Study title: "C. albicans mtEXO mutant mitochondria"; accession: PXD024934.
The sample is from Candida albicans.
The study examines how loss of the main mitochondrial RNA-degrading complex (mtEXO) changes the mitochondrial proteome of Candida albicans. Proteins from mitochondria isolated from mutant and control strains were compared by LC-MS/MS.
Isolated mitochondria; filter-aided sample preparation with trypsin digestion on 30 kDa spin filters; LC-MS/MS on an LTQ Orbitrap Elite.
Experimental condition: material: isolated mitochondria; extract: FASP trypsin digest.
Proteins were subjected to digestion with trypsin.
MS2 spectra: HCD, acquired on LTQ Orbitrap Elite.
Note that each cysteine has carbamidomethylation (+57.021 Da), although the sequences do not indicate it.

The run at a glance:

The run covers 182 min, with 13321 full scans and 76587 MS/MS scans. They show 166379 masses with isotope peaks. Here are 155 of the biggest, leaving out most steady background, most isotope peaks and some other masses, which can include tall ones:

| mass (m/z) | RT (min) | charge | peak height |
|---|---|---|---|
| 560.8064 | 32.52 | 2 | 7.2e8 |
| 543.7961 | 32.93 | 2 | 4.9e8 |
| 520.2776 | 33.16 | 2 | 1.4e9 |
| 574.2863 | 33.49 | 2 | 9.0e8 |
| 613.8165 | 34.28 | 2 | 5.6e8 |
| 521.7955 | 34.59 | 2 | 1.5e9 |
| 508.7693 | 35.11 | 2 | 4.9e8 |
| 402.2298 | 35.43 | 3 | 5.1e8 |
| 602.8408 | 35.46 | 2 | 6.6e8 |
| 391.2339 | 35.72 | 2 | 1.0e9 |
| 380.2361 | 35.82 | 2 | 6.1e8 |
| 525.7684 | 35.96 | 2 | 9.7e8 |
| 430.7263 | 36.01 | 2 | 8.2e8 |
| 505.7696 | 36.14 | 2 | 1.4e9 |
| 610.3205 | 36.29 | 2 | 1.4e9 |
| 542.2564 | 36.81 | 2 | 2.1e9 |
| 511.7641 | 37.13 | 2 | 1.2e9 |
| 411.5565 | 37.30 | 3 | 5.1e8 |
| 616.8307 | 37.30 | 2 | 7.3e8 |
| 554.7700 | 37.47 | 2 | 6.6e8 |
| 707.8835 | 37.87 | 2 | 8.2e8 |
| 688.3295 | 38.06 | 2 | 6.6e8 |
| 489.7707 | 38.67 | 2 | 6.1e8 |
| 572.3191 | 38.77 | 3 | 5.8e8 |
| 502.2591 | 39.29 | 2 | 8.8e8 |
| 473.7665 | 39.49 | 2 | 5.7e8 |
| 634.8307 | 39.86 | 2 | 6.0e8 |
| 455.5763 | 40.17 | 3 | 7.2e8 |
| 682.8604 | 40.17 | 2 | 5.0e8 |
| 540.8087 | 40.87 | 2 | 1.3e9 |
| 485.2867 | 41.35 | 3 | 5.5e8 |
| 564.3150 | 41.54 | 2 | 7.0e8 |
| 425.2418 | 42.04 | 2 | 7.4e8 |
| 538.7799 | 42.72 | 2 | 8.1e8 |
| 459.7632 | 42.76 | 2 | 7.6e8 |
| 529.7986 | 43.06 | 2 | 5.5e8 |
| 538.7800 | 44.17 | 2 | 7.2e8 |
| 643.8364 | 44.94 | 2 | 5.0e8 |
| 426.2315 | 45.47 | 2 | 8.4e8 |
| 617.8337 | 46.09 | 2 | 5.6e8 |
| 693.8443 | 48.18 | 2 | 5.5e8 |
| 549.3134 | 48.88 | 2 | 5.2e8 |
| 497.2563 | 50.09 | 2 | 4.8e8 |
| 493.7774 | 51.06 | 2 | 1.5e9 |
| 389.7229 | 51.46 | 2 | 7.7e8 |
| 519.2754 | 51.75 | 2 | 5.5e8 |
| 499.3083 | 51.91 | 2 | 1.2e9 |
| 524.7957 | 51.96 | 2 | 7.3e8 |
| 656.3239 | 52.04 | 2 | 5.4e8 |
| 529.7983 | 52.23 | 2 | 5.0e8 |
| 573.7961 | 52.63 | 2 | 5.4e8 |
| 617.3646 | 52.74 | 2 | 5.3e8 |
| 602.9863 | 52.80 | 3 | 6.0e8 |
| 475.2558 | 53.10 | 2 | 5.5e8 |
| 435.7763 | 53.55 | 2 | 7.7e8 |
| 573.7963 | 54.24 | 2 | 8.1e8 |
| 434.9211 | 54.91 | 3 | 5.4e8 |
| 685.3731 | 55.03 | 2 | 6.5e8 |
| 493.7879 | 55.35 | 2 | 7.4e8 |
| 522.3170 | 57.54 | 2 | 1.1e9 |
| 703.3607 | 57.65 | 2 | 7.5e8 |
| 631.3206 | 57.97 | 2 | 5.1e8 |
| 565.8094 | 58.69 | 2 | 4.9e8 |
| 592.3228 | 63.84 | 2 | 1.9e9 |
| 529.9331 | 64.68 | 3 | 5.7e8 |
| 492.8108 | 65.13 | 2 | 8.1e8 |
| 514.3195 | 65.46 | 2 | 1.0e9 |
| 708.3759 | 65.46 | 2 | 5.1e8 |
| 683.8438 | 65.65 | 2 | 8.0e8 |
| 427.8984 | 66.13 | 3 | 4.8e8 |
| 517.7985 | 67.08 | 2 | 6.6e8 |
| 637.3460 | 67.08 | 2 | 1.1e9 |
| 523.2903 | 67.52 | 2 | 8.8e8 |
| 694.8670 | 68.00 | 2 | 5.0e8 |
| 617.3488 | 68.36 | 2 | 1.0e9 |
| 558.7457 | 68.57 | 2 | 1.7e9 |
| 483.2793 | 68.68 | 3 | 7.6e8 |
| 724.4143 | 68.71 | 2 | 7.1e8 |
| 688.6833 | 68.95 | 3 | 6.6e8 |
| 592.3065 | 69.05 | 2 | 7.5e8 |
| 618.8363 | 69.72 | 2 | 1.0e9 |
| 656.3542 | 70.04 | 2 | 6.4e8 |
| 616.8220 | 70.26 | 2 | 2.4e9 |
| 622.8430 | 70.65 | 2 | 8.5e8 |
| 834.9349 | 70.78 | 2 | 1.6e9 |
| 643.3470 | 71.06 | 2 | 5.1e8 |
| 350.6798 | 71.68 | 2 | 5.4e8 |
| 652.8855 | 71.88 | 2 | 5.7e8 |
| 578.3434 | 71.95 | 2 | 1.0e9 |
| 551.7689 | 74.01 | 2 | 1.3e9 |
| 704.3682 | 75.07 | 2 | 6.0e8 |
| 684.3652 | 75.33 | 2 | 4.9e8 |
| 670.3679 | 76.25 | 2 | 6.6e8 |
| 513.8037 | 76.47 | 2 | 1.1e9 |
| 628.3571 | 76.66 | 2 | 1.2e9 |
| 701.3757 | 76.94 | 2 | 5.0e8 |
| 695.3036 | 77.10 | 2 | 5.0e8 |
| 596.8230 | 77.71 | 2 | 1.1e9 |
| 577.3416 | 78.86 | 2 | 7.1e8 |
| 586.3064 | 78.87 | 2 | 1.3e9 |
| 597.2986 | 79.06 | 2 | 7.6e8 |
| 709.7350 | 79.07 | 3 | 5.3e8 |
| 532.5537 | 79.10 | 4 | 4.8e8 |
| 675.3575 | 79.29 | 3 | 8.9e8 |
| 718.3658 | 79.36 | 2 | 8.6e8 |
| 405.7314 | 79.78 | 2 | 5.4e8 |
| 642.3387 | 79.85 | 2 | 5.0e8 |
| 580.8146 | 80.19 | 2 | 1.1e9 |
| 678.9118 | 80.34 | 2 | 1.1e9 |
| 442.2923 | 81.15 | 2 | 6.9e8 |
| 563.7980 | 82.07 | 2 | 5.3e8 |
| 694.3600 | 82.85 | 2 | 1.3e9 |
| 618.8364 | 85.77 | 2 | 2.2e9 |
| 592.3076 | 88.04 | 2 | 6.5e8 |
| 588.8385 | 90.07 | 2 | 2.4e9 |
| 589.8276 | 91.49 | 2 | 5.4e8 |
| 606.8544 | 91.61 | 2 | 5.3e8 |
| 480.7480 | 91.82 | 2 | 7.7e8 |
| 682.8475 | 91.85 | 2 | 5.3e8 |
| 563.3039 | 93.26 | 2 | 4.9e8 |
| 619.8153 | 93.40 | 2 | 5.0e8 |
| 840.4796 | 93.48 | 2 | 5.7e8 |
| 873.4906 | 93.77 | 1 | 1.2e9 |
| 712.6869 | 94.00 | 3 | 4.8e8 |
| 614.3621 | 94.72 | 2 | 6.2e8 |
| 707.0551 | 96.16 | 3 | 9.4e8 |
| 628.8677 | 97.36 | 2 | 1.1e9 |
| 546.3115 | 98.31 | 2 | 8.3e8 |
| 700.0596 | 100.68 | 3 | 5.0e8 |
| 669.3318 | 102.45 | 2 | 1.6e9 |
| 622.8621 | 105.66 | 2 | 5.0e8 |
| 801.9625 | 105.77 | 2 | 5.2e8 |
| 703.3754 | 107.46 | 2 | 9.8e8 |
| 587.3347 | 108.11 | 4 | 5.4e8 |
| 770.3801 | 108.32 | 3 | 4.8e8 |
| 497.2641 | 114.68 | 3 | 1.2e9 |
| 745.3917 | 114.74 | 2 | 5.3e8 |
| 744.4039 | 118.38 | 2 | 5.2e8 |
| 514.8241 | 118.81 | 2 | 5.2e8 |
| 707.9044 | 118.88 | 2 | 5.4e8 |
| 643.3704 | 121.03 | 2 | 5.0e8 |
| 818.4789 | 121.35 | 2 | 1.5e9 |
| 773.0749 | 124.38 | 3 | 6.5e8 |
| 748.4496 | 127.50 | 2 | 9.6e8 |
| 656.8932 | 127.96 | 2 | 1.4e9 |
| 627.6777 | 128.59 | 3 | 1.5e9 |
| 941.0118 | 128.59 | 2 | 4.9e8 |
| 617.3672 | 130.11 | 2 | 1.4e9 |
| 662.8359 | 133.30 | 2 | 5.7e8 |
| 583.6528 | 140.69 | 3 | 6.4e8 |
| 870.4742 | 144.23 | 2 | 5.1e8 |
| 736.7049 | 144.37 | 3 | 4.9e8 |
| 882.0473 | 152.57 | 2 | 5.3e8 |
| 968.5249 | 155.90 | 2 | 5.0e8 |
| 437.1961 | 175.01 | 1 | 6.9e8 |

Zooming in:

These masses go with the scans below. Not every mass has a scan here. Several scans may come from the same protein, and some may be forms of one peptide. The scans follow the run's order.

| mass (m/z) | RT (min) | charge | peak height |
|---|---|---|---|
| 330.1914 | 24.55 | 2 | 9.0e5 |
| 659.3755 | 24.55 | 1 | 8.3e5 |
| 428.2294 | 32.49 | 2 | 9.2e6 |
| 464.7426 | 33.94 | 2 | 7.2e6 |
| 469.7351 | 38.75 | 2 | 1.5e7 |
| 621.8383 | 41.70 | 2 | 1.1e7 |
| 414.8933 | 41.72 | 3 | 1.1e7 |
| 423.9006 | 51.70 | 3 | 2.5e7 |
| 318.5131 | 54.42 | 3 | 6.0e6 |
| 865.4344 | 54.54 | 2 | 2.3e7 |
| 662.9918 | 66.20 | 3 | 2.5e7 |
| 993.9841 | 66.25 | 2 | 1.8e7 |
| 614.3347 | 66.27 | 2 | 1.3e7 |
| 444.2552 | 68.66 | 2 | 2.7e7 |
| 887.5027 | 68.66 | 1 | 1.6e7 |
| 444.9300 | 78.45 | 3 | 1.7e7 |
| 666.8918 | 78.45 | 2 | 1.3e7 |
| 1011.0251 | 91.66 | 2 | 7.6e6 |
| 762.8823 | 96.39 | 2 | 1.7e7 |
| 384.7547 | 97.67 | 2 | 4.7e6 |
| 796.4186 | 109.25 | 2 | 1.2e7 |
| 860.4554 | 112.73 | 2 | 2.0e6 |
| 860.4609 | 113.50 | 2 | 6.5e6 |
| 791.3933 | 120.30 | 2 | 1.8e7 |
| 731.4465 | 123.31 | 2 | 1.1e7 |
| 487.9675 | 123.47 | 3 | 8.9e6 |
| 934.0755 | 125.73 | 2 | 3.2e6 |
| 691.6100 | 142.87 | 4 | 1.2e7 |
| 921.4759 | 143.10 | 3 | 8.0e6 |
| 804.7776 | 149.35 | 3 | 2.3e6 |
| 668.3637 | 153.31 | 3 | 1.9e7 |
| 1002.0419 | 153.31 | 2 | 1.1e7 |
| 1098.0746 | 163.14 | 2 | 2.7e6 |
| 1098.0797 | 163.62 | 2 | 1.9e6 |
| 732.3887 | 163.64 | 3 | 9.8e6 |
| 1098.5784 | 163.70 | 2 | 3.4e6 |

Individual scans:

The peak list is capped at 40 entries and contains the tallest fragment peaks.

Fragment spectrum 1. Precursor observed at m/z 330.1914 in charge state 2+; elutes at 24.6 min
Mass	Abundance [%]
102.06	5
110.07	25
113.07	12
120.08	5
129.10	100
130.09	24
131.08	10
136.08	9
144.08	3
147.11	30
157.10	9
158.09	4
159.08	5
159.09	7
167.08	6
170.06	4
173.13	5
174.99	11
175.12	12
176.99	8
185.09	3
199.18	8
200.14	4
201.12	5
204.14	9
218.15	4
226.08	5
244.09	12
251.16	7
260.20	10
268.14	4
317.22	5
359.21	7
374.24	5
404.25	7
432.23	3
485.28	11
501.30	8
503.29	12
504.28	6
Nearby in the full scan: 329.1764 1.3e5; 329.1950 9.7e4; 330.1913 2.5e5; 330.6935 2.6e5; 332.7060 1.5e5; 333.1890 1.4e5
Peak annotations: y1 +K 147.11; y2 +G 204.14; y3 +L 317.22; y4 +S 404.25; y5 +P 501.30; y5^2 251.16; b2 +GT 159.08; y1-H2O 129.10; y1-NH3 130.09; a2 131.08
Best match: GTPSLGK
Confidence: 85%
Source protein: Large ribosomal subunit protein eL37 (RPL37B, A0A1D8PF45) (or a close relative)

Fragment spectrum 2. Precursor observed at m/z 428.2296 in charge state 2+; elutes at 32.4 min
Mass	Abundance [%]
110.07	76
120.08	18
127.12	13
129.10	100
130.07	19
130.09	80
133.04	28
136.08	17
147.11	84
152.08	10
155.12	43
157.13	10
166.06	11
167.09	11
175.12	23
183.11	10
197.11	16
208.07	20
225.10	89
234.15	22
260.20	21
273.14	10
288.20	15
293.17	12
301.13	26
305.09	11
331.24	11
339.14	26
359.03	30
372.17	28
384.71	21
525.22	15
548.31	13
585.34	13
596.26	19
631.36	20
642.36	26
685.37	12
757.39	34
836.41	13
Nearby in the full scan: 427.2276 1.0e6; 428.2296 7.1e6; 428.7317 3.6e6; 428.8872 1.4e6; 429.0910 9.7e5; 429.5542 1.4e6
Peak annotations: y1 +K 147.11; y2 +L 260.20; y3 +A 331.24; y5 +NW 631.36; y6^2 +H 384.71; b2 +SH 225.10; b3 +N 339.14; b4 +W 525.22; b5 +A 596.26; y1-H2O 129.10; y1-NH3 130.09; a2 197.11; int NW-CO 273.14; int NW 301.13; int NWA 372.17; Imm-H 110.07
Best match: SHNWALK
Confidence: 99%
Source protein: Large ribosomal subunit protein eL37 (RPL37B, A0A1D8PF45) (or a close relative)

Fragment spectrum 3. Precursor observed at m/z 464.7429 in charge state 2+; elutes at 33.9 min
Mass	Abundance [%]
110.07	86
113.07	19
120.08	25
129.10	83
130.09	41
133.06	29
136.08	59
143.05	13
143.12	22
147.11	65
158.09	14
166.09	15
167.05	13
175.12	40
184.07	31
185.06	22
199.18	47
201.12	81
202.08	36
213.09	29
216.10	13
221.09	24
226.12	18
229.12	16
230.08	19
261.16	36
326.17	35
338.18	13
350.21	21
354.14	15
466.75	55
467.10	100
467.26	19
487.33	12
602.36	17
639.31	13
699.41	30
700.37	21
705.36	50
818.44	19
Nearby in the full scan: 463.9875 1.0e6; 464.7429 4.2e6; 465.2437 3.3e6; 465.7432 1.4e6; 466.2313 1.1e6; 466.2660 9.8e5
Peak annotations: y1 +K 147.11; y2 +N 261.16; y4 +LI 487.33; y5 +D 602.36; y6 +P 699.41; y6^2 350.21; b2 +ND 230.08; y1-H2O 129.10; y1-NH3 130.09; a2 202.08; int PDL 326.17
Best match: NDPDLINK
Confidence: 99%
Source protein: Nuclear pore protein (CAALFM_C201220WA, A0A1D8PGB0)

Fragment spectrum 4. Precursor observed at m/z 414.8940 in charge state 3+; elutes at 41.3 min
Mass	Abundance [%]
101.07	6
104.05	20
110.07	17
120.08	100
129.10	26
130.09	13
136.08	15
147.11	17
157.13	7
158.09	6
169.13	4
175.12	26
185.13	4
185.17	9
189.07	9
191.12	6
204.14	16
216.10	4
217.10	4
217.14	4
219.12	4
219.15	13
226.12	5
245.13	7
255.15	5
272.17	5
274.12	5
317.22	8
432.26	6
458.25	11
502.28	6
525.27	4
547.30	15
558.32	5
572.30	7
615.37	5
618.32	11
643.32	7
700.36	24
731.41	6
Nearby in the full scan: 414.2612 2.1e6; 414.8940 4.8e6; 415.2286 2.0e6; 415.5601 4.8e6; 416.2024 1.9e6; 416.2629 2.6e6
Peak annotations: y1 +K 147.11; y2 +G 204.14; y3 +L 317.22; y10^2 572.30; y1-H2O 129.10; y1-NH3 130.09; a2 219.15; Imm-H 110.07; Imm-F 120.08
Best match: VFNNNSHILGK
Confidence: 90%
Source protein: Nuclear pore protein (CAALFM_C201220WA, A0A1D8PGB0)

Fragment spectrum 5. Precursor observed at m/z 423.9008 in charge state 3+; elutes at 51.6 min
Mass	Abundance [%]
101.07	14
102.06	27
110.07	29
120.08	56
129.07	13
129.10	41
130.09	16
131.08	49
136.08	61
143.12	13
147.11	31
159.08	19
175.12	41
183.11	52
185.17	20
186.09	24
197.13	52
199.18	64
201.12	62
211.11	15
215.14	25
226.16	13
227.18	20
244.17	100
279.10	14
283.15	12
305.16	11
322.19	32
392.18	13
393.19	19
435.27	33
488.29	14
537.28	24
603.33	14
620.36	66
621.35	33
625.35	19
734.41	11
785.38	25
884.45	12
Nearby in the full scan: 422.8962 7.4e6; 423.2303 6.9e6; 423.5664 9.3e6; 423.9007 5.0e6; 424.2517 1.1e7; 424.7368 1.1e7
Peak annotations: y1 +R 175.12; y4 +EAL 488.29; y5 +H 625.35; y6 +C 785.38; y6^2 393.19; y7 +V 884.45; b2 +SA 159.08; a2 131.08; a3 244.17; Imm-E 102.06; Imm-H 110.07
Best match: SALLVCHEALR selected as M+1
Confidence: 99%
Source protein: Nuclear pore protein (CAALFM_C201220WA, A0A1D8PGB0)

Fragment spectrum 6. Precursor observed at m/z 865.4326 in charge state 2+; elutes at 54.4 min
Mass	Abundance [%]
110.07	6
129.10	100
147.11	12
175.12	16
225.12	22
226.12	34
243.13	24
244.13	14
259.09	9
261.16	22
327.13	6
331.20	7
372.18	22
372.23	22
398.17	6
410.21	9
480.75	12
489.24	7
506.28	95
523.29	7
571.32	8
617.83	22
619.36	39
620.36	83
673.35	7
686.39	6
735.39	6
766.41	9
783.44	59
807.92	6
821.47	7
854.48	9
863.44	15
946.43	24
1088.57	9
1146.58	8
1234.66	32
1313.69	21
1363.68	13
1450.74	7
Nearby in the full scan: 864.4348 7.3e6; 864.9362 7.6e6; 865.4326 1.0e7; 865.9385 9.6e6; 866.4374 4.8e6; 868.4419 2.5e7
Peak annotations: y1 +K 147.11; y2 +N 261.16; y6 686.39; y7 +P 783.44; y8 +A 854.48; y10 +SF 1088.57; y12 +PQ 1313.69; b9 946.43; y1-H2O 129.10; y2-NH3 244.13; y5-H2O 571.32; y7-NH3 766.41; b4-H2O 398.17; int PPTN 410.21; int PPTNI 523.29
Best match: DGDKPQSFAPPTNINK selected as M+1
Confidence: 90%
Source protein: Nuclear pore protein (CAALFM_C201220WA, A0A1D8PGB0)

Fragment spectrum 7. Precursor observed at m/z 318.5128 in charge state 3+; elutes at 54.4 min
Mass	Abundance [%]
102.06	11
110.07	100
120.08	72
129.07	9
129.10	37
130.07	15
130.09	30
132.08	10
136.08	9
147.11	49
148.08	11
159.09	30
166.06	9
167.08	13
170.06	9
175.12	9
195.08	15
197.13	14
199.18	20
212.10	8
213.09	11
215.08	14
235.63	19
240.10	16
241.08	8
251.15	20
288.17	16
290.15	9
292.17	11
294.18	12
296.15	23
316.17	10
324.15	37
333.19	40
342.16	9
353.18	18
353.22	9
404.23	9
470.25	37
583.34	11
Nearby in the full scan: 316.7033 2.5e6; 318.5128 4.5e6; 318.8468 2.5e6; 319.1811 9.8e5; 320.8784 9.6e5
Peak annotations: y1 +K 147.11; y2 +W 333.19; y3 +H 470.25; y3^2 235.63; y4 +I 583.34; y4^2 292.17; y1-H2O 129.10; y1-NH3 130.09; y2-NH3 316.17; y6-H2O^2 404.23; b2-H2O 240.10; b2-NH3 241.08; b3-H2O 353.18; int IH 251.15; int HW-CO 296.15; int HW 324.15; Imm-E 102.06; Imm-H 110.07; Imm-W 159.09
Best match: QELIHWK
Confidence: 99%
Source protein: Nuclear pore protein (CAALFM_C201220WA, A0A1D8PGB0)

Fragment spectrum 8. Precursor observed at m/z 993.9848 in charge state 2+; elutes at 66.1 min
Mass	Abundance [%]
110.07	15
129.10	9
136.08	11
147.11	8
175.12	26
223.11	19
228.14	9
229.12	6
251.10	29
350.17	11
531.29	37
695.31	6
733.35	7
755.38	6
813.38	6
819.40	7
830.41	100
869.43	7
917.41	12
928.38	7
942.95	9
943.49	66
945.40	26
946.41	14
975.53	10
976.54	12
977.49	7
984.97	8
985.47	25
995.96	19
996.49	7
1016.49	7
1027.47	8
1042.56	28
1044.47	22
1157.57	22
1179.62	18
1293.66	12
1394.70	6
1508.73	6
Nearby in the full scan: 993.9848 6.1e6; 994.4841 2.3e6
Peak annotations: y1 +R 175.12; y4 +LNE 531.29; y6 +SD 733.35; y7 +P 830.41; y8 +L 943.49; y9 +V 1042.56; y10 +H 1179.62; y11 +N 1293.66; y12 +T 1394.70; y13 +N 1508.73; y14^2 +E 819.40; b2 +SY 251.10; b3 +V 350.17; b8 945.40; b9 +V 1044.47; b10 +L 1157.57; y7-NH3 813.38; b8-NH3 928.38; b9-NH3 1027.47; a2 223.11; a8 917.41; a9 1016.49; precursor-H2O^2 984.97; precursor-NH3^2 985.47; int LN 228.14; int VE 229.12; Imm-H 110.07; Imm-Y 136.08
Best match: SYVENTNHVLPSDLNER
Confidence: 99%
Source protein: Nuclear pore protein (CAALFM_C201220WA, A0A1D8PGB0)

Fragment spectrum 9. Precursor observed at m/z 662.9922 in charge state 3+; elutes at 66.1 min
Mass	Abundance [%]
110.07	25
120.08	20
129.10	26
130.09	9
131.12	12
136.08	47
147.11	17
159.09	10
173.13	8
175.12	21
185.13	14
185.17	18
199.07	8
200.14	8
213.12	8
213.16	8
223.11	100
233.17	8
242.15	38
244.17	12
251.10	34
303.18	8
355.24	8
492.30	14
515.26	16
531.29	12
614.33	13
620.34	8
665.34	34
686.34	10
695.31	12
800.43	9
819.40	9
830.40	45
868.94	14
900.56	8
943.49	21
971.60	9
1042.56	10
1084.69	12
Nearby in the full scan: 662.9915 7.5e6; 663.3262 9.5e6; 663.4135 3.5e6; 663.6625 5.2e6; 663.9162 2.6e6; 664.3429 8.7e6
The same neutral mass as scan 8, in a different charge state and at about the same time. The peaks in common include scan 8's b2, y1, y4, y7, y8, y9 and y14^2.
Peak annotations: y1 +R 175.12; y4 +LNE 531.29; y7 +PSD 830.40; y8 +L 943.49; y9 +V 1042.56; y14^2 819.40; y15^2 +V 868.94; b2 +SY 251.10; a2 223.11; int VL-CO 185.17; int VL 213.16; Imm-H 110.07; Imm-Y 136.08
Best match: SYVENTNHVLPSDLNER
Confidence: 90%
Source protein: Nuclear pore protein (CAALFM_C201220WA, A0A1D8PGB0)

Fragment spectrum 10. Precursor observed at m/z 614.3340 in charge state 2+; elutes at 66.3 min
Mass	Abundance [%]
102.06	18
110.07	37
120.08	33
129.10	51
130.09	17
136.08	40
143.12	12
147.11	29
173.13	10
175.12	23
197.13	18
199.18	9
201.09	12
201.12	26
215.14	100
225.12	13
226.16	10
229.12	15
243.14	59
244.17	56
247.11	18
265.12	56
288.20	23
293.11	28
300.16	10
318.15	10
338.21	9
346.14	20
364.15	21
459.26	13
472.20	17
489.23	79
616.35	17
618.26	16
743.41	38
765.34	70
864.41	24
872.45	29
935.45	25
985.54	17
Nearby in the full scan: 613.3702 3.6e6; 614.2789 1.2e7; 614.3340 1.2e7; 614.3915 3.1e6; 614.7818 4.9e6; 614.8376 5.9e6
Peak annotations: y1 +K 147.11; y2 +P 244.17; y7 743.41; y8 +E 872.45; y9 +L 985.54; b2 +EL 243.14; y1-H2O 129.10; y1-NH3 130.09; y2-H2O 226.16; b2-H2O 225.12; b3-H2O 338.21; a1 102.06; a2 215.14
Best match: ELLESANNLPK
Confidence: 99%
Source protein: Nuclear pore protein (CAALFM_C201220WA, A0A1D8PGB0)
Probable second peptide in the scan: EYAVFEPGCR [z=2] - y1 175.12; b2 293.11; b3 364.15; y4 489.23; y6 765.34; y7 864.41; y8 935.45

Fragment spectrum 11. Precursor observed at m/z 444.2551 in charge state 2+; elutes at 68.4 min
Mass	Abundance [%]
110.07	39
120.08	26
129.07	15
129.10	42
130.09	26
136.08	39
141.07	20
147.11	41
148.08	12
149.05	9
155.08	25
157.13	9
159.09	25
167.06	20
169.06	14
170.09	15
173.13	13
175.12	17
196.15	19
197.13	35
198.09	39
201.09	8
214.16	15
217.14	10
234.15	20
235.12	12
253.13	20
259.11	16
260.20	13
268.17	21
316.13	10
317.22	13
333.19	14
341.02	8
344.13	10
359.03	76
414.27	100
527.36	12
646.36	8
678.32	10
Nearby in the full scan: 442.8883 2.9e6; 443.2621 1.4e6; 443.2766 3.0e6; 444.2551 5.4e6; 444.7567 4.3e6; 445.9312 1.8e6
Peak annotations: y1 +K 147.11; y2 +W 333.19; y5 +AEI 646.36; y1-H2O 129.10; y1-NH3 130.09; a2 214.16; Imm-W 159.09
Best match: QIAEIWK
Confidence: 90%
Source protein: Nuclear pore protein (CAALFM_C201220WA, A0A1D8PGB0)

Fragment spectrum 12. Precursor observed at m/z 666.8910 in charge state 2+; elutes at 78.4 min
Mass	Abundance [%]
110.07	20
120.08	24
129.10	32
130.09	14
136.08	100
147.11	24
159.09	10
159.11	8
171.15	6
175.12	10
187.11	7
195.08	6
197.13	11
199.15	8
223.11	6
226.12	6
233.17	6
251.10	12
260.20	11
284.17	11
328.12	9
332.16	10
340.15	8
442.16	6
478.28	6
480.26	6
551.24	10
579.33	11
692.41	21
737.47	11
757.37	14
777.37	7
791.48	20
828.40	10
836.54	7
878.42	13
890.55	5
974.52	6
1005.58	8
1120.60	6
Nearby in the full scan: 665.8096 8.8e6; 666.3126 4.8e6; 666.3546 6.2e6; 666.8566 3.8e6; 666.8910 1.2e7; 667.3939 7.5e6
Peak annotations: y1 +K 147.11; y2 +L 260.20; y6 737.47; y7 +V 836.54; b2 +VS 187.11; b8 974.52; y1-H2O 129.10; y1-NH3 130.09; b3-H2O 332.16; a2 159.11; int SY-CO 223.11; int SY 251.10; int VHQI 478.28; Imm-H 110.07; Imm-F 120.08; Imm-Y 136.08
Best match: VSYFVHQIVLK
Confidence: 99%
Source protein: Nuclear pore protein (CAALFM_C201220WA, A0A1D8PGB0)
Probable second peptide in the scan: NPDDVVIVAAYR [z=2] - y1 175.12; b4 442.16; y4 480.26; y5 579.33; y6 692.41; y7 791.48; y8 890.55; y9 1005.58; y10 1120.60

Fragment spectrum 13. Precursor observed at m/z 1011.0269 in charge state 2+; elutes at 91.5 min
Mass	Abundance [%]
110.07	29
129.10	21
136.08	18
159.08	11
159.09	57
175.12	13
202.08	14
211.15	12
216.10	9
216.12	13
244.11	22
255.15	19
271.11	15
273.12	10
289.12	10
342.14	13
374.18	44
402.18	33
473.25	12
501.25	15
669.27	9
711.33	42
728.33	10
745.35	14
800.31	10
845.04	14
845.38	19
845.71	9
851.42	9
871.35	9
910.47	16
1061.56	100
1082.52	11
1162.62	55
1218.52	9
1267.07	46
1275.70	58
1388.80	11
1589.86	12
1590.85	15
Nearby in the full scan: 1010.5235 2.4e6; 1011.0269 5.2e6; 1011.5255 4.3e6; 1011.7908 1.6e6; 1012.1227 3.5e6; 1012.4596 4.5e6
Peak annotations: y1 +R 175.12; y8 851.42; y10 +PL 1061.56; y11 +T 1162.62; y12 +L 1275.70; y15 +SNI 1589.86; b2 +SN 202.08; b3 +S 289.12; b8 745.35; b3-H2O 271.11; b4-H2O 342.14; b8-NH3 728.33; int NSA 273.12; y15 M+1 1590.85
Best match: SNSAASNILTPLNTSSSSIR selected as M+1
Confidence: 90%
Source protein: Nuclear pore protein (CAALFM_C201220WA, A0A1D8PGB0)

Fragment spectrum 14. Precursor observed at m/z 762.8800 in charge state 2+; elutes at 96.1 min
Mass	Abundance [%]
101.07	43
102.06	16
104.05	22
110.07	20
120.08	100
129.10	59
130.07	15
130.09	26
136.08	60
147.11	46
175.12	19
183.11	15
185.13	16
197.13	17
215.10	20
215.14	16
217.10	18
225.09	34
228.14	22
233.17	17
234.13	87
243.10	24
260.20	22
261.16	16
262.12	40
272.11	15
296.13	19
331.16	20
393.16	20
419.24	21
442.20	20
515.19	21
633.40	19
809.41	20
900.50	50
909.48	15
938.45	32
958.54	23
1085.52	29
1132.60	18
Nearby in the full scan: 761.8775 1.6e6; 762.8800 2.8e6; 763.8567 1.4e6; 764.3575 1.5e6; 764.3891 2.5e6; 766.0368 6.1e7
Peak annotations: y1 +K 147.11; y2 +L 260.20; y5 +PLY 633.40; y8 +PNN 958.54; y10 +SS 1132.60; b2 +NF 262.12; b3 +M 393.16; y1-H2O 129.10; y1-NH3 130.09; a2 234.13; Imm-M 104.05; Imm-F 120.08; Imm-Y 136.08
Best match: NFMSSPNNPLYLK
Confidence: 99%
Source protein: Nuclear pore protein (CAALFM_C201220WA, A0A1D8PGB0)

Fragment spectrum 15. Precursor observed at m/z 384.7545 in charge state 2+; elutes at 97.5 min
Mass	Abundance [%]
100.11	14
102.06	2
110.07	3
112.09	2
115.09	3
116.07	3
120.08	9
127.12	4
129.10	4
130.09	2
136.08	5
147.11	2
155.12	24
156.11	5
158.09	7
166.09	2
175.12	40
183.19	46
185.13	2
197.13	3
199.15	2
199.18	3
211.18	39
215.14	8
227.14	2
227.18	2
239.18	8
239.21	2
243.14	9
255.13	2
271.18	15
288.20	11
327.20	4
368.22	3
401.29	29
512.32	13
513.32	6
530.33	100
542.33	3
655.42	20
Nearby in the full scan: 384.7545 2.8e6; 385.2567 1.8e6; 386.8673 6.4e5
Peak annotations: y1 +K 147.11; y5 542.33; y6 +I 655.42; b2 +II 227.18; y1-H2O 129.10; y1-NH3 130.09; y2-NH3 227.14; a2 199.18
Best match: IIQLGPK
Confidence: 85%
Source protein: Nuclear pore protein (CAALFM_C201220WA, A0A1D8PGB0)

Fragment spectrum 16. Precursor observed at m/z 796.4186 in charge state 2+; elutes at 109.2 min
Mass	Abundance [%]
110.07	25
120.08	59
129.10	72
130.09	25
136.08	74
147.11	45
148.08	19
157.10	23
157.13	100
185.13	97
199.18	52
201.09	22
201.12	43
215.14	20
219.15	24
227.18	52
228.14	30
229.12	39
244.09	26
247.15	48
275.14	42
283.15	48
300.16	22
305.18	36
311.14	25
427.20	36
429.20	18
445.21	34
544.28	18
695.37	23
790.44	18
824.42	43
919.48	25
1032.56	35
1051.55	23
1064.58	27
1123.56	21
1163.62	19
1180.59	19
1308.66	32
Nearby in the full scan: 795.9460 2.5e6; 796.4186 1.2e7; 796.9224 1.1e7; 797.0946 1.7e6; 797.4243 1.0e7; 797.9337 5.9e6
Peak annotations: y1 +K 147.11; y3 +SA 305.18; y6 +NYL 695.37; y7 +E 824.42; y9 +NI 1051.55; y10 +E 1180.59; y12 +GA 1308.66; b2 +AI 185.13; y1-H2O 129.10; y1-NH3 130.09; y2-NH3 201.12; a2 157.13; int VG 157.10; int AE 201.09; int NI 228.14; int EN 244.09; Imm-Y 136.08
Best match: AIVGAENIENYLSAK
Confidence: 90%
Source protein: Nuclear pore protein (CAALFM_C201220WA, A0A1D8PGB0)

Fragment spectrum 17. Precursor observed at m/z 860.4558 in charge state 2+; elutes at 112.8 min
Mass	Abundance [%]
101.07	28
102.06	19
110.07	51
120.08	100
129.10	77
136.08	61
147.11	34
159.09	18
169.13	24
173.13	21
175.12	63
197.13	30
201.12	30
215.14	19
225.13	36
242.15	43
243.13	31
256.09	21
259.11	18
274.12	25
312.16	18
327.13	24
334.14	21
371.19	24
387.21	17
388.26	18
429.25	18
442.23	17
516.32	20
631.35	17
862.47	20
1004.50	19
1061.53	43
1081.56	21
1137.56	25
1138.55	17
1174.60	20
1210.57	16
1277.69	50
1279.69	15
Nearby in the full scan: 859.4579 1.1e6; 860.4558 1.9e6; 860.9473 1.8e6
Peak annotations: y1 +K 147.11; y9 1004.50; y10 +G 1061.53; b3 +EFG 334.14; y1-H2O 129.10; b2-H2O 259.11; a1 102.06; Imm-Q 101.07; Imm-F 120.08
Best match: EFGVLLGELNQTNGTK
Confidence: 90%
Source protein: Nuclear pore protein (CAALFM_C201220WA, A0A1D8PGB0)

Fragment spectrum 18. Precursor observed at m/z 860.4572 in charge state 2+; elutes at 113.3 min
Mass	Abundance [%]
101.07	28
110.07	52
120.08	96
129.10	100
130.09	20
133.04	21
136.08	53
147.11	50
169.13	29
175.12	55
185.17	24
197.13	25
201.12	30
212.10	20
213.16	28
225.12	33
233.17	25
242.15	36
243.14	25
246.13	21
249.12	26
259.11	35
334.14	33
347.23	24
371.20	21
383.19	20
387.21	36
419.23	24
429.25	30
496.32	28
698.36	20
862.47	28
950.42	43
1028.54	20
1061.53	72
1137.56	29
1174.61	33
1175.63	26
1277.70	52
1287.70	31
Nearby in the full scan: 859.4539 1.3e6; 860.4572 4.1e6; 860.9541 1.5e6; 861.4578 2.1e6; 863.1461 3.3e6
The same precursor as scan 17. The peaks in common include that scan's b3, y1 and y10.
Peak annotations: y1 +K 147.11; y4 +NGT 419.23; y10 1061.53; y11 +L 1174.61; y12 +L 1287.70; b3 +EFG 334.14; y1-H2O 129.10; y1-NH3 130.09; b2-H2O 259.11; a2 249.12; Imm-Q 101.07; Imm-F 120.08
Best match: EFGVLLGELNQTNGTK
Confidence: 90%
Source protein: Nuclear pore protein (CAALFM_C201220WA, A0A1D8PGB0)

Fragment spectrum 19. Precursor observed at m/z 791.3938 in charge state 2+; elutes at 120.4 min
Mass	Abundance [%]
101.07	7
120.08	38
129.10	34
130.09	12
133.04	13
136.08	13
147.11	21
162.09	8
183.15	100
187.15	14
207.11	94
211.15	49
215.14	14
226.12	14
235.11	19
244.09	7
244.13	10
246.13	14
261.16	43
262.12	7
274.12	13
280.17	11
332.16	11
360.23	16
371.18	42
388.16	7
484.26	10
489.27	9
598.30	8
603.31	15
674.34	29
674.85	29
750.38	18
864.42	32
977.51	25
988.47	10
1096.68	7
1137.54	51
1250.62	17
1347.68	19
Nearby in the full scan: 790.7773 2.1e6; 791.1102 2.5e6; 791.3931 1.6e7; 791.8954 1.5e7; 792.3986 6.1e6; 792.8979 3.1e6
Peak annotations: y1 +K 147.11; y2 +N 261.16; y3 +V 360.23; y4 +E 489.27; y5 +N 603.31; y6 +F 750.38; y7 +N 864.42; y8 +L 977.51; y9 +C 1137.54; y10 +L 1250.62; y11 +P 1347.68; y11^2 674.34; b2 +SF 235.11; b3 +P 332.16; y1-H2O 129.10; y1-NH3 130.09; y2-NH3 244.13; a2 207.11; int PL-CO 183.15; int PL 211.15; int NE 244.09; int LC-CO 246.13; int NF 262.12; int LC 274.12; int PLC 371.18; int CLN 388.16; int PLCL 484.26; int PLCLN 598.30; Imm-F 120.08; Imm-C(cam) 133.04; y11^2 M+1 674.85
Best match: SFPLCLNFNEVNK
Confidence: 99%
Source protein: Nuclear pore protein (CAALFM_C201220WA, A0A1D8PGB0)

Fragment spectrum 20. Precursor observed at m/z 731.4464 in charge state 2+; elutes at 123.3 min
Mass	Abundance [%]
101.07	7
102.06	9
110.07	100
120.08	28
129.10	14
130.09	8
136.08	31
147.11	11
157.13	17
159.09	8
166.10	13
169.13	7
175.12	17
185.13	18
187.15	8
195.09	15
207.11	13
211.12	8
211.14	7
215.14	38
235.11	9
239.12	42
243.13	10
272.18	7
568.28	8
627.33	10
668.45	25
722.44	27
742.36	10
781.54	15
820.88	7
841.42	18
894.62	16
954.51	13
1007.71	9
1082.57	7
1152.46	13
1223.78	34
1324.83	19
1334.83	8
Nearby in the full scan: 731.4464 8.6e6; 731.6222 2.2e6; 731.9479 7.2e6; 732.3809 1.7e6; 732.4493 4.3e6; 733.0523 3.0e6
Peak annotations: y1 +R 175.12; y6 668.45; y7 +L 781.54; y8 +L 894.62; y9 +L 1007.71; y11 +SE 1223.78; y12 +T 1324.83; b2 +HT 239.12; b5 +SEL 568.28; a2 211.12; precursor-H2O^2 722.44; int LP 211.14; int EL-CO 215.14; int EL 243.13; Imm-E 102.06; Imm-H 110.07
Best match: HTSELLLPIIGIR
Confidence: 99%
Source protein: Nuclear pore protein (CAALFM_C201220WA, A0A1D8PGB0)

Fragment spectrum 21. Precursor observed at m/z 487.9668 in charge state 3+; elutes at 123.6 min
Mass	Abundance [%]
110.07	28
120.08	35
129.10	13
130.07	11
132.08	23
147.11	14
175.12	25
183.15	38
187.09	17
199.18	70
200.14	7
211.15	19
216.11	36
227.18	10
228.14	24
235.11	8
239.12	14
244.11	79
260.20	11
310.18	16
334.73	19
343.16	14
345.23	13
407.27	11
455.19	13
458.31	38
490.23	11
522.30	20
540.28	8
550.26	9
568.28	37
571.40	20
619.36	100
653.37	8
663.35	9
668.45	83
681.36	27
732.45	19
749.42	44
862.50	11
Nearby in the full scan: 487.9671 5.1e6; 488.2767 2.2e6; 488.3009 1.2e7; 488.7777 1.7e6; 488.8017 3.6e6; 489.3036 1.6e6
The same neutral mass as scan 20, at another charge and at about the same time. The peaks in common include scan 20's b2, b5, y1 and y6.
Peak annotations: y1 +R 175.12; y3 +GI 345.23; y4 +I 458.31; y5 +I 571.40; y6 +P 668.45; y6^2 334.73; b2 +HT 239.12; b4 +SE 455.19; b5 +L 568.28; b6 +L 681.36; b5-H2O 550.26; b6-H2O 663.35; a5 540.28; a6 653.37; Imm-H 110.07
Best match: HTSELLLPIIGIR
Confidence: 99%
Source protein: Nuclear pore protein (CAALFM_C201220WA, A0A1D8PGB0)

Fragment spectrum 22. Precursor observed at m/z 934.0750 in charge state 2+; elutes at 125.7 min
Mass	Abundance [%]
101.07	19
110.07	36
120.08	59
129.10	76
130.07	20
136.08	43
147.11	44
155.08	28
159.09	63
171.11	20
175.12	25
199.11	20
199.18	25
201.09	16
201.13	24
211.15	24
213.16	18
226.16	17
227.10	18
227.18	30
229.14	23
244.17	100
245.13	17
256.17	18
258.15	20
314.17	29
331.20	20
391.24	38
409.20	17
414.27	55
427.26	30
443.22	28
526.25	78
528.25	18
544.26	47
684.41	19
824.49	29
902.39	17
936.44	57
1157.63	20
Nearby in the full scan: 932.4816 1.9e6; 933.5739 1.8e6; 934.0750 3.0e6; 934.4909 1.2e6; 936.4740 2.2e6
Peak annotations: no ion series assigned
Best match: no confident match

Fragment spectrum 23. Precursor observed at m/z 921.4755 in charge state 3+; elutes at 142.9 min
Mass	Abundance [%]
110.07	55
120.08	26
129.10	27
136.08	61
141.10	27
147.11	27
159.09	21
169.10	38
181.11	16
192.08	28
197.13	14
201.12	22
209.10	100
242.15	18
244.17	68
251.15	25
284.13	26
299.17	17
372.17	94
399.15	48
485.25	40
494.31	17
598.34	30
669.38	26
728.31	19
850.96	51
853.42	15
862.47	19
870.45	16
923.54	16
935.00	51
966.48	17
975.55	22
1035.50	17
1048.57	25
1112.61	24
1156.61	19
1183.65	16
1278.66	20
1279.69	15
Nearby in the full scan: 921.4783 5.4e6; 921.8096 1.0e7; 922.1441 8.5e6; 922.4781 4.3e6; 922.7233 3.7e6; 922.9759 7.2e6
Peak annotations: y1 +K 147.11; y2 +P 244.17; y4 +HI 494.31; y11 1278.66; b2 +AH 209.10; b3 +Y 372.17; b4 +L 485.25; b5 +L 598.34; b6 +A 669.38; b9 +GSG 870.45; y1-H2O 129.10; a2 181.11; int IS 201.12; int LAG 242.15; int IH 251.15; int LNA 299.17; Imm-H 110.07; Imm-Y 136.08
Best match: AHYLLAGSGISADDIEDELNAIHIPK
Confidence: 90%
Source protein: Nuclear pore protein (CAALFM_C201220WA, A0A1D8PGB0)

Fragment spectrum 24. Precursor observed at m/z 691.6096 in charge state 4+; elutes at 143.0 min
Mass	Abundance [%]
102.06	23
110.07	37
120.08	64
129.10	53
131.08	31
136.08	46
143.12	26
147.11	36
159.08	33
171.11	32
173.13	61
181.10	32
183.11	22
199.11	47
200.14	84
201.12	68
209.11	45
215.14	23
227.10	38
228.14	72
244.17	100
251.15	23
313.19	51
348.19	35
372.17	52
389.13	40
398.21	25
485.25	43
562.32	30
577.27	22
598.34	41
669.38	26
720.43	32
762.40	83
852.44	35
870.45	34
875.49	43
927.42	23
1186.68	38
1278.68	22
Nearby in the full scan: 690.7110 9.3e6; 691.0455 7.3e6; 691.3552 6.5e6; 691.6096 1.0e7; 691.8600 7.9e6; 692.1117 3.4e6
Peak annotations: y1 +K 147.11; y2 +P 244.17; y11 1278.68; b2 +AH 209.11; b3 +Y 372.17; b4 +L 485.25; b5 +L 598.34; b6 +A 669.38; b9 +GSG 870.45; y1-H2O 129.10; b8-H2O^2 398.21; b9-H2O 852.44; int SADD 389.13; Imm-E 102.06; Imm-H 110.07; Imm-Y 136.08
Best match: AHYLLAGSGISADDIEDELNAIHIPK selected as M+1
Confidence: 90%
Source protein: Nuclear pore protein (CAALFM_C201220WA, A0A1D8PGB0)

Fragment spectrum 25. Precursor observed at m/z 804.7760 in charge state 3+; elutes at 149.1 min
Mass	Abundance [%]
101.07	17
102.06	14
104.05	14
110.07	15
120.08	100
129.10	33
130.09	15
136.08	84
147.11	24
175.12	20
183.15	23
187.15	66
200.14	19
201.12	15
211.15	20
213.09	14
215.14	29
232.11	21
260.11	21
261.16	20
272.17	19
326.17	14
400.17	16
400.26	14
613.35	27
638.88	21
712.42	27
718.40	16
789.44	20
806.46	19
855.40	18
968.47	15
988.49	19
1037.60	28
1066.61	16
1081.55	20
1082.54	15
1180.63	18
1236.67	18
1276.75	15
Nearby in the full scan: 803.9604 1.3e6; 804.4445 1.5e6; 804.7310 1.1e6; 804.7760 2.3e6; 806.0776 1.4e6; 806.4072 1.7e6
Peak annotations: no ion series assigned
Best match: no confident match

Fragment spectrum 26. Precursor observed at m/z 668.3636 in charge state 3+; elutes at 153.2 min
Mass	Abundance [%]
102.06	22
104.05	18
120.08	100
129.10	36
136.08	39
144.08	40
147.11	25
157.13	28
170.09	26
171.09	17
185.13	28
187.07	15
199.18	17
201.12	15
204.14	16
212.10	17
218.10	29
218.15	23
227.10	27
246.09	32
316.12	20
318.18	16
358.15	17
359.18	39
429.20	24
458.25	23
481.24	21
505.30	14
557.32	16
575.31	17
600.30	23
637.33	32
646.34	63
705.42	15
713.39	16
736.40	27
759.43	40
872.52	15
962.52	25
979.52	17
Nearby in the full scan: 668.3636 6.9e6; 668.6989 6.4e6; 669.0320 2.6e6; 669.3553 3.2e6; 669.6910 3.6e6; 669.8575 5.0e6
Peak annotations: y1 +K 147.11; y5 505.30; y7 +SL 705.42; y9 +EQ 962.52; b5 600.30; b6 +L 713.39; y1-H2O 129.10; y4-NH3^2 201.12; y12-NH3^2 637.33; b2-NH3 227.10; Imm-E 102.06
Best match: KDENILNTIEQSLSLASK
Confidence: 90%
Source protein: Nuclear pore protein (CAALFM_C201220WA, A0A1D8PGB0)

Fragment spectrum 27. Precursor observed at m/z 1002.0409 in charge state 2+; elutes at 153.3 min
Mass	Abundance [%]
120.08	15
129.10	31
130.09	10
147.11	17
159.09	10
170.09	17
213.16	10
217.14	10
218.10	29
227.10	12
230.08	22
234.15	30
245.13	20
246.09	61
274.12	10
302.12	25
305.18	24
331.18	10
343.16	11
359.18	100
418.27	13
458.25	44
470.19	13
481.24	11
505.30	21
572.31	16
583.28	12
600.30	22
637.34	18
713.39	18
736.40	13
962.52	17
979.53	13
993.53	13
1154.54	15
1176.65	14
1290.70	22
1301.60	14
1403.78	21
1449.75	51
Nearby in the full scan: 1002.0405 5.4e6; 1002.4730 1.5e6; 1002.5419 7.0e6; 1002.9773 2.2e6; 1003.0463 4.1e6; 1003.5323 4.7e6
Same neutral mass as scan 26, in a different charge state and at about the same time. Shared peaks include scan 26's b5, b6, y1, y5 and y9.
Peak annotations: y1 +K 147.11; y2 +S 234.15; y3 +A 305.18; y4 +L 418.27; y5 +S 505.30; y9 962.52; y11 +TI 1176.65; y12 +N 1290.70; y13 +L 1403.78; b5 600.30; b6 +L 713.39; y1-H2O 129.10; y1-NH3 130.09; y12-NH3^2 637.34; b2-NH3 227.10; b4-NH3 470.19; b5-NH3 583.28; a5 572.31; precursor-NH3^2 993.53
Best match: KDENILNTIEQSLSLASK
Confidence: 99%
Source protein: Nuclear pore protein (CAALFM_C201220WA, A0A1D8PGB0)

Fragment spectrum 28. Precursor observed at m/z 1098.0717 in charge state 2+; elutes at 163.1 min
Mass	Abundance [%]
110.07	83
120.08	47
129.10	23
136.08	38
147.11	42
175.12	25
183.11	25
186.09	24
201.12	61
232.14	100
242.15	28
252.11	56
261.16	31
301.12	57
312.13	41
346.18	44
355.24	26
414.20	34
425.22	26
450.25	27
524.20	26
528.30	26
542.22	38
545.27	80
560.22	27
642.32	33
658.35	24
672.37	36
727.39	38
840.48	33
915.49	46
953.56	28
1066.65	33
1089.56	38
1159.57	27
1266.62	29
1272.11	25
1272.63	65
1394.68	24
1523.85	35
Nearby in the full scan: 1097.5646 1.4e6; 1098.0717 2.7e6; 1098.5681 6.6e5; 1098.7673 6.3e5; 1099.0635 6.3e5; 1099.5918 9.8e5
Peak annotations: y1 +K 147.11; y4 +HIM 528.30; y6 +AQ 727.39; y7 +L 840.48; y8 +L 953.56; y9 +I 1066.65; b5 560.22; y1-H2O 129.10; b5-H2O 542.22; a2 201.12; precursor-NH3^2 1089.56; int LAQH 450.25; Imm-H 110.07
Best match: EVDDTIDNNIILLAQHIMK
Confidence: 90%
Source protein: Nuclear pore protein (CAALFM_C201220WA, A0A1D8PGB0)

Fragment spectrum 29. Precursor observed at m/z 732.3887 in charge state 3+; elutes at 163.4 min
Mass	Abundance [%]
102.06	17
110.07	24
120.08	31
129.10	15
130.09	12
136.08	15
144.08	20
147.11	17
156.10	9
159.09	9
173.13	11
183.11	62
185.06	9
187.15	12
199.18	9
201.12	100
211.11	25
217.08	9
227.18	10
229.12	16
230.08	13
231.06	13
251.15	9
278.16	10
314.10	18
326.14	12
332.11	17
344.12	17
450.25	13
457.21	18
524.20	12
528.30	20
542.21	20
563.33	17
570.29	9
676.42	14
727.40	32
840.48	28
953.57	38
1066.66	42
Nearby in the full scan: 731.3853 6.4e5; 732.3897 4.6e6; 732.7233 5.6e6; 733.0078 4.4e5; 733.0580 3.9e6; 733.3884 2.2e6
Same neutral mass as scan 28, at another charge and at about the same time. Shared peaks include that scan's y1, y4, y6, y7, y8 and y9.
Peak annotations: y1 +K 147.11; y2 +M 278.16; y4 +HI 528.30; y6 +AQ 727.40; y7 +L 840.48; y8 +L 953.57; y9 +I 1066.66; b2 +EV 229.12; y1-H2O 129.10; y1-NH3 130.09; b2-H2O 211.11; b3-H2O 326.14; b5-H2O 542.21; a1 102.06; a2 201.12; int II-CO 199.18; int DT 217.08; int II 227.18; int DN 230.08; int DD 231.06; int HI 251.15; int DDT-H2O 314.10; int DDT 332.11; int DNN 344.12; int LAQH 450.25; int IDNN 457.21; Imm-H 110.07
Best match: EVDDTIDNNIILLAQHIMK
Confidence: 90%
Source protein: Nuclear pore protein (CAALFM_C201220WA, A0A1D8PGB0)

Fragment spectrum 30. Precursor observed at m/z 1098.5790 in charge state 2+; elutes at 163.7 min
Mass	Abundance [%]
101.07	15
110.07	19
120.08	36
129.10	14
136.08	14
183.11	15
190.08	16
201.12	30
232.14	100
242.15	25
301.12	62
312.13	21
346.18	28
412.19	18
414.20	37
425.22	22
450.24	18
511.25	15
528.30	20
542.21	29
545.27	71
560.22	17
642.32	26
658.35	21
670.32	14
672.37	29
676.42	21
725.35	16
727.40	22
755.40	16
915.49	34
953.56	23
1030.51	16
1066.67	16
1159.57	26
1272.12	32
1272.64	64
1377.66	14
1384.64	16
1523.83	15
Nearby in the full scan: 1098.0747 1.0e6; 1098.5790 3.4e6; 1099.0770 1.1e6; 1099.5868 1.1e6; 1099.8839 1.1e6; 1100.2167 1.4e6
Peak annotations: y4 528.30; y6 +AQ 727.40; y8 +LL 953.56; b5 560.22; y1-H2O 129.10; b5-H2O 542.21; a2 201.12; Imm-Q 101.07; Imm-H 110.07
Best match: EVDDTIDNNIILLAQHIMK selected as M+1
Confidence: 45%
Close rivals: EVDDTIDN[Deamidated]NIILLAQHIMK (confidence 10%); EVDDTIDNN[Deamidated]IILLAQHIMK (confidence 5%)
Source protein: Nuclear pore protein (CAALFM_C201220WA, A0A1D8PGB0), if the peptide is right

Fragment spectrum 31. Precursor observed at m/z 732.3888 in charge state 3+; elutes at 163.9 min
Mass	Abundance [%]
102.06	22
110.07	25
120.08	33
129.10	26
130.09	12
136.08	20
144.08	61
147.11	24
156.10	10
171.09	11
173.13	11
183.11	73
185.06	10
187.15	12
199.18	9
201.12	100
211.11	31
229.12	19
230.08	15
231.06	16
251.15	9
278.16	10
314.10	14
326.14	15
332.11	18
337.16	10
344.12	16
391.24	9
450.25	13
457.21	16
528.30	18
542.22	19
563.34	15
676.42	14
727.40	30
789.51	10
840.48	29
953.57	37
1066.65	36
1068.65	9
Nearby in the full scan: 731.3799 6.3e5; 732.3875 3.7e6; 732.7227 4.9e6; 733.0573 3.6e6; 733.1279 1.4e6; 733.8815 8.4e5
The same precursor as scan 29. Shared peaks include scan 29's b2, y1, y2, y4, y6, y7, y8 and y9.
Peak annotations: y1 +K 147.11; y2 +M 278.16; y3 +I 391.24; y4 +H 528.30; y6 +AQ 727.40; y7 +L 840.48; y8 +L 953.57; y9 +I 1066.65; b2 +EV 229.12; y1-H2O 129.10; y1-NH3 130.09; b2-H2O 211.11; b3-H2O 326.14; b5-H2O 542.22; a1 102.06; a2 201.12; int DN 230.08; int DD 231.06; int HI 251.15; int DDT-H2O 314.10; int DDT 332.11; int AQH 337.16; int DNN 344.12; int LAQH 450.25; int IDNN 457.21; Imm-H 110.07
Best match: EVDDTIDNNIILLAQHIMK
Confidence: 99%
Source protein: Nuclear pore protein (CAALFM_C201220WA, A0A1D8PGB0)

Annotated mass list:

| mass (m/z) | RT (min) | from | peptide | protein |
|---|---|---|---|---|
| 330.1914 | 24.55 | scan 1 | GTPSLGK | RPL37B (or a close relative) |
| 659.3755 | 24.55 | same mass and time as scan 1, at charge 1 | GTPSLGK | RPL37B (or a close relative) |
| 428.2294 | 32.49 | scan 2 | SHNWALK | RPL37B (or a close relative) |
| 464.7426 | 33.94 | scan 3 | NDPDLINK | Nuclear pore protein (A0A1D8PGB0) |
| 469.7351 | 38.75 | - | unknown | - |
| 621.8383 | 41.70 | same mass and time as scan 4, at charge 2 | VFNNNSHILGK | Nuclear pore protein (A0A1D8PGB0) |
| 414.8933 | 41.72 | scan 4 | VFNNNSHILGK | Nuclear pore protein (A0A1D8PGB0) |
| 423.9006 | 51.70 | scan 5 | SALLVCHEALR selected as M+1 | Nuclear pore protein (A0A1D8PGB0) |
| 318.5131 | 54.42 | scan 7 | QELIHWK | Nuclear pore protein (A0A1D8PGB0) |
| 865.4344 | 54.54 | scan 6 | DGDKPQSFAPPTNINK selected as M+1 | Nuclear pore protein (A0A1D8PGB0) |
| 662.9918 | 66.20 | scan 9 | SYVENTNHVLPSDLNER | Nuclear pore protein (A0A1D8PGB0) |
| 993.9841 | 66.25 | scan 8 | SYVENTNHVLPSDLNER | Nuclear pore protein (A0A1D8PGB0) |
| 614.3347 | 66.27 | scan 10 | ELLESANNLPK | Nuclear pore protein (A0A1D8PGB0) |
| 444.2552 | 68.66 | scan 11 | QIAEIWK | Nuclear pore protein (A0A1D8PGB0) |
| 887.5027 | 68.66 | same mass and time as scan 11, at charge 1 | QIAEIWK | Nuclear pore protein (A0A1D8PGB0) |
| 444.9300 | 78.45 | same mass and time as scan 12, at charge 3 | VSYFVHQIVLK | Nuclear pore protein (A0A1D8PGB0) |
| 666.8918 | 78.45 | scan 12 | VSYFVHQIVLK | Nuclear pore protein (A0A1D8PGB0) |
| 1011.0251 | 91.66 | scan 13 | SNSAASNILTPLNTSSSSIR selected as M+1 | Nuclear pore protein (A0A1D8PGB0) |
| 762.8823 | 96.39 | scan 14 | NFMSSPNNPLYLK | Nuclear pore protein (A0A1D8PGB0) |
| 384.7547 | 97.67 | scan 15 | IIQLGPK | Nuclear pore protein (A0A1D8PGB0) |
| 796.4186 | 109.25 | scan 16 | AIVGAENIENYLSAK | Nuclear pore protein (A0A1D8PGB0) |
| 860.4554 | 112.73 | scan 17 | EFGVLLGELNQTNGTK | Nuclear pore protein (A0A1D8PGB0) |
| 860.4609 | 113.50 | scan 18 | EFGVLLGELNQTNGTK | Nuclear pore protein (A0A1D8PGB0) |
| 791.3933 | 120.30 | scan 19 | SFPLCLNFNEVNK | Nuclear pore protein (A0A1D8PGB0) |
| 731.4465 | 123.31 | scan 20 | HTSELLLPIIGIR | Nuclear pore protein (A0A1D8PGB0) |
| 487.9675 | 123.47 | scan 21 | HTSELLLPIIGIR | Nuclear pore protein (A0A1D8PGB0) |
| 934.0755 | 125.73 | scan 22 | unknown | - |
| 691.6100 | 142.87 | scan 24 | AHYLLAGSGISADDIEDELNAIHIPK selected as M+1 | Nuclear pore protein (A0A1D8PGB0) |
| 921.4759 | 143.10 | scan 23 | AHYLLAGSGISADDIEDELNAIHIPK | Nuclear pore protein (A0A1D8PGB0) |
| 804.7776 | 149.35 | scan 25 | unknown | - |
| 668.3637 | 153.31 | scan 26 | KDENILNTIEQSLSLASK | Nuclear pore protein (A0A1D8PGB0) |
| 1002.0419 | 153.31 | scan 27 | KDENILNTIEQSLSLASK | Nuclear pore protein (A0A1D8PGB0) |
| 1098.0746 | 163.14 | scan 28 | EVDDTIDNNIILLAQHIMK | Nuclear pore protein (A0A1D8PGB0) |
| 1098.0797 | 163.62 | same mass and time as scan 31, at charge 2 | EVDDTIDNNIILLAQHIMK | Nuclear pore protein (A0A1D8PGB0) |
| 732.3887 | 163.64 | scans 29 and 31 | EVDDTIDNNIILLAQHIMK | Nuclear pore protein (A0A1D8PGB0) |
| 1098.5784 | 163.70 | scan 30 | EVDDTIDNNIILLAQHIMK selected as M+1 (only a guess) | Nuclear pore protein (A0A1D8PGB0), if the peptide is right |

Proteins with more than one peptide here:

- Scans 1 and 2: 2 peptides of Large ribosomal subunit protein eL37 (RPL37B, A0A1D8PF45). These scans cover residues 4-10 and 46-52 of its 90 residues. Each could also come from a close relative.
- Scans 3, 4, 5, 6, 7, 8, 9, 10, 11, 12, 13, 14, 15, 16, 17, 18, 19, 20, 21, 23, 24, 26, 27, 28, 29 and 31: 19 peptides of Nuclear pore protein (CAALFM_C201220WA, A0A1D8PGB0). These scans cover residues 80-90, 127-152, 162-194, 240-259, 285-297, 306-312, 366-400, 449-465, 552-571, 666-676, 684-699, 791-820, 827-839 and 922-928 of its 960 residues. Scan 30 may belong here too.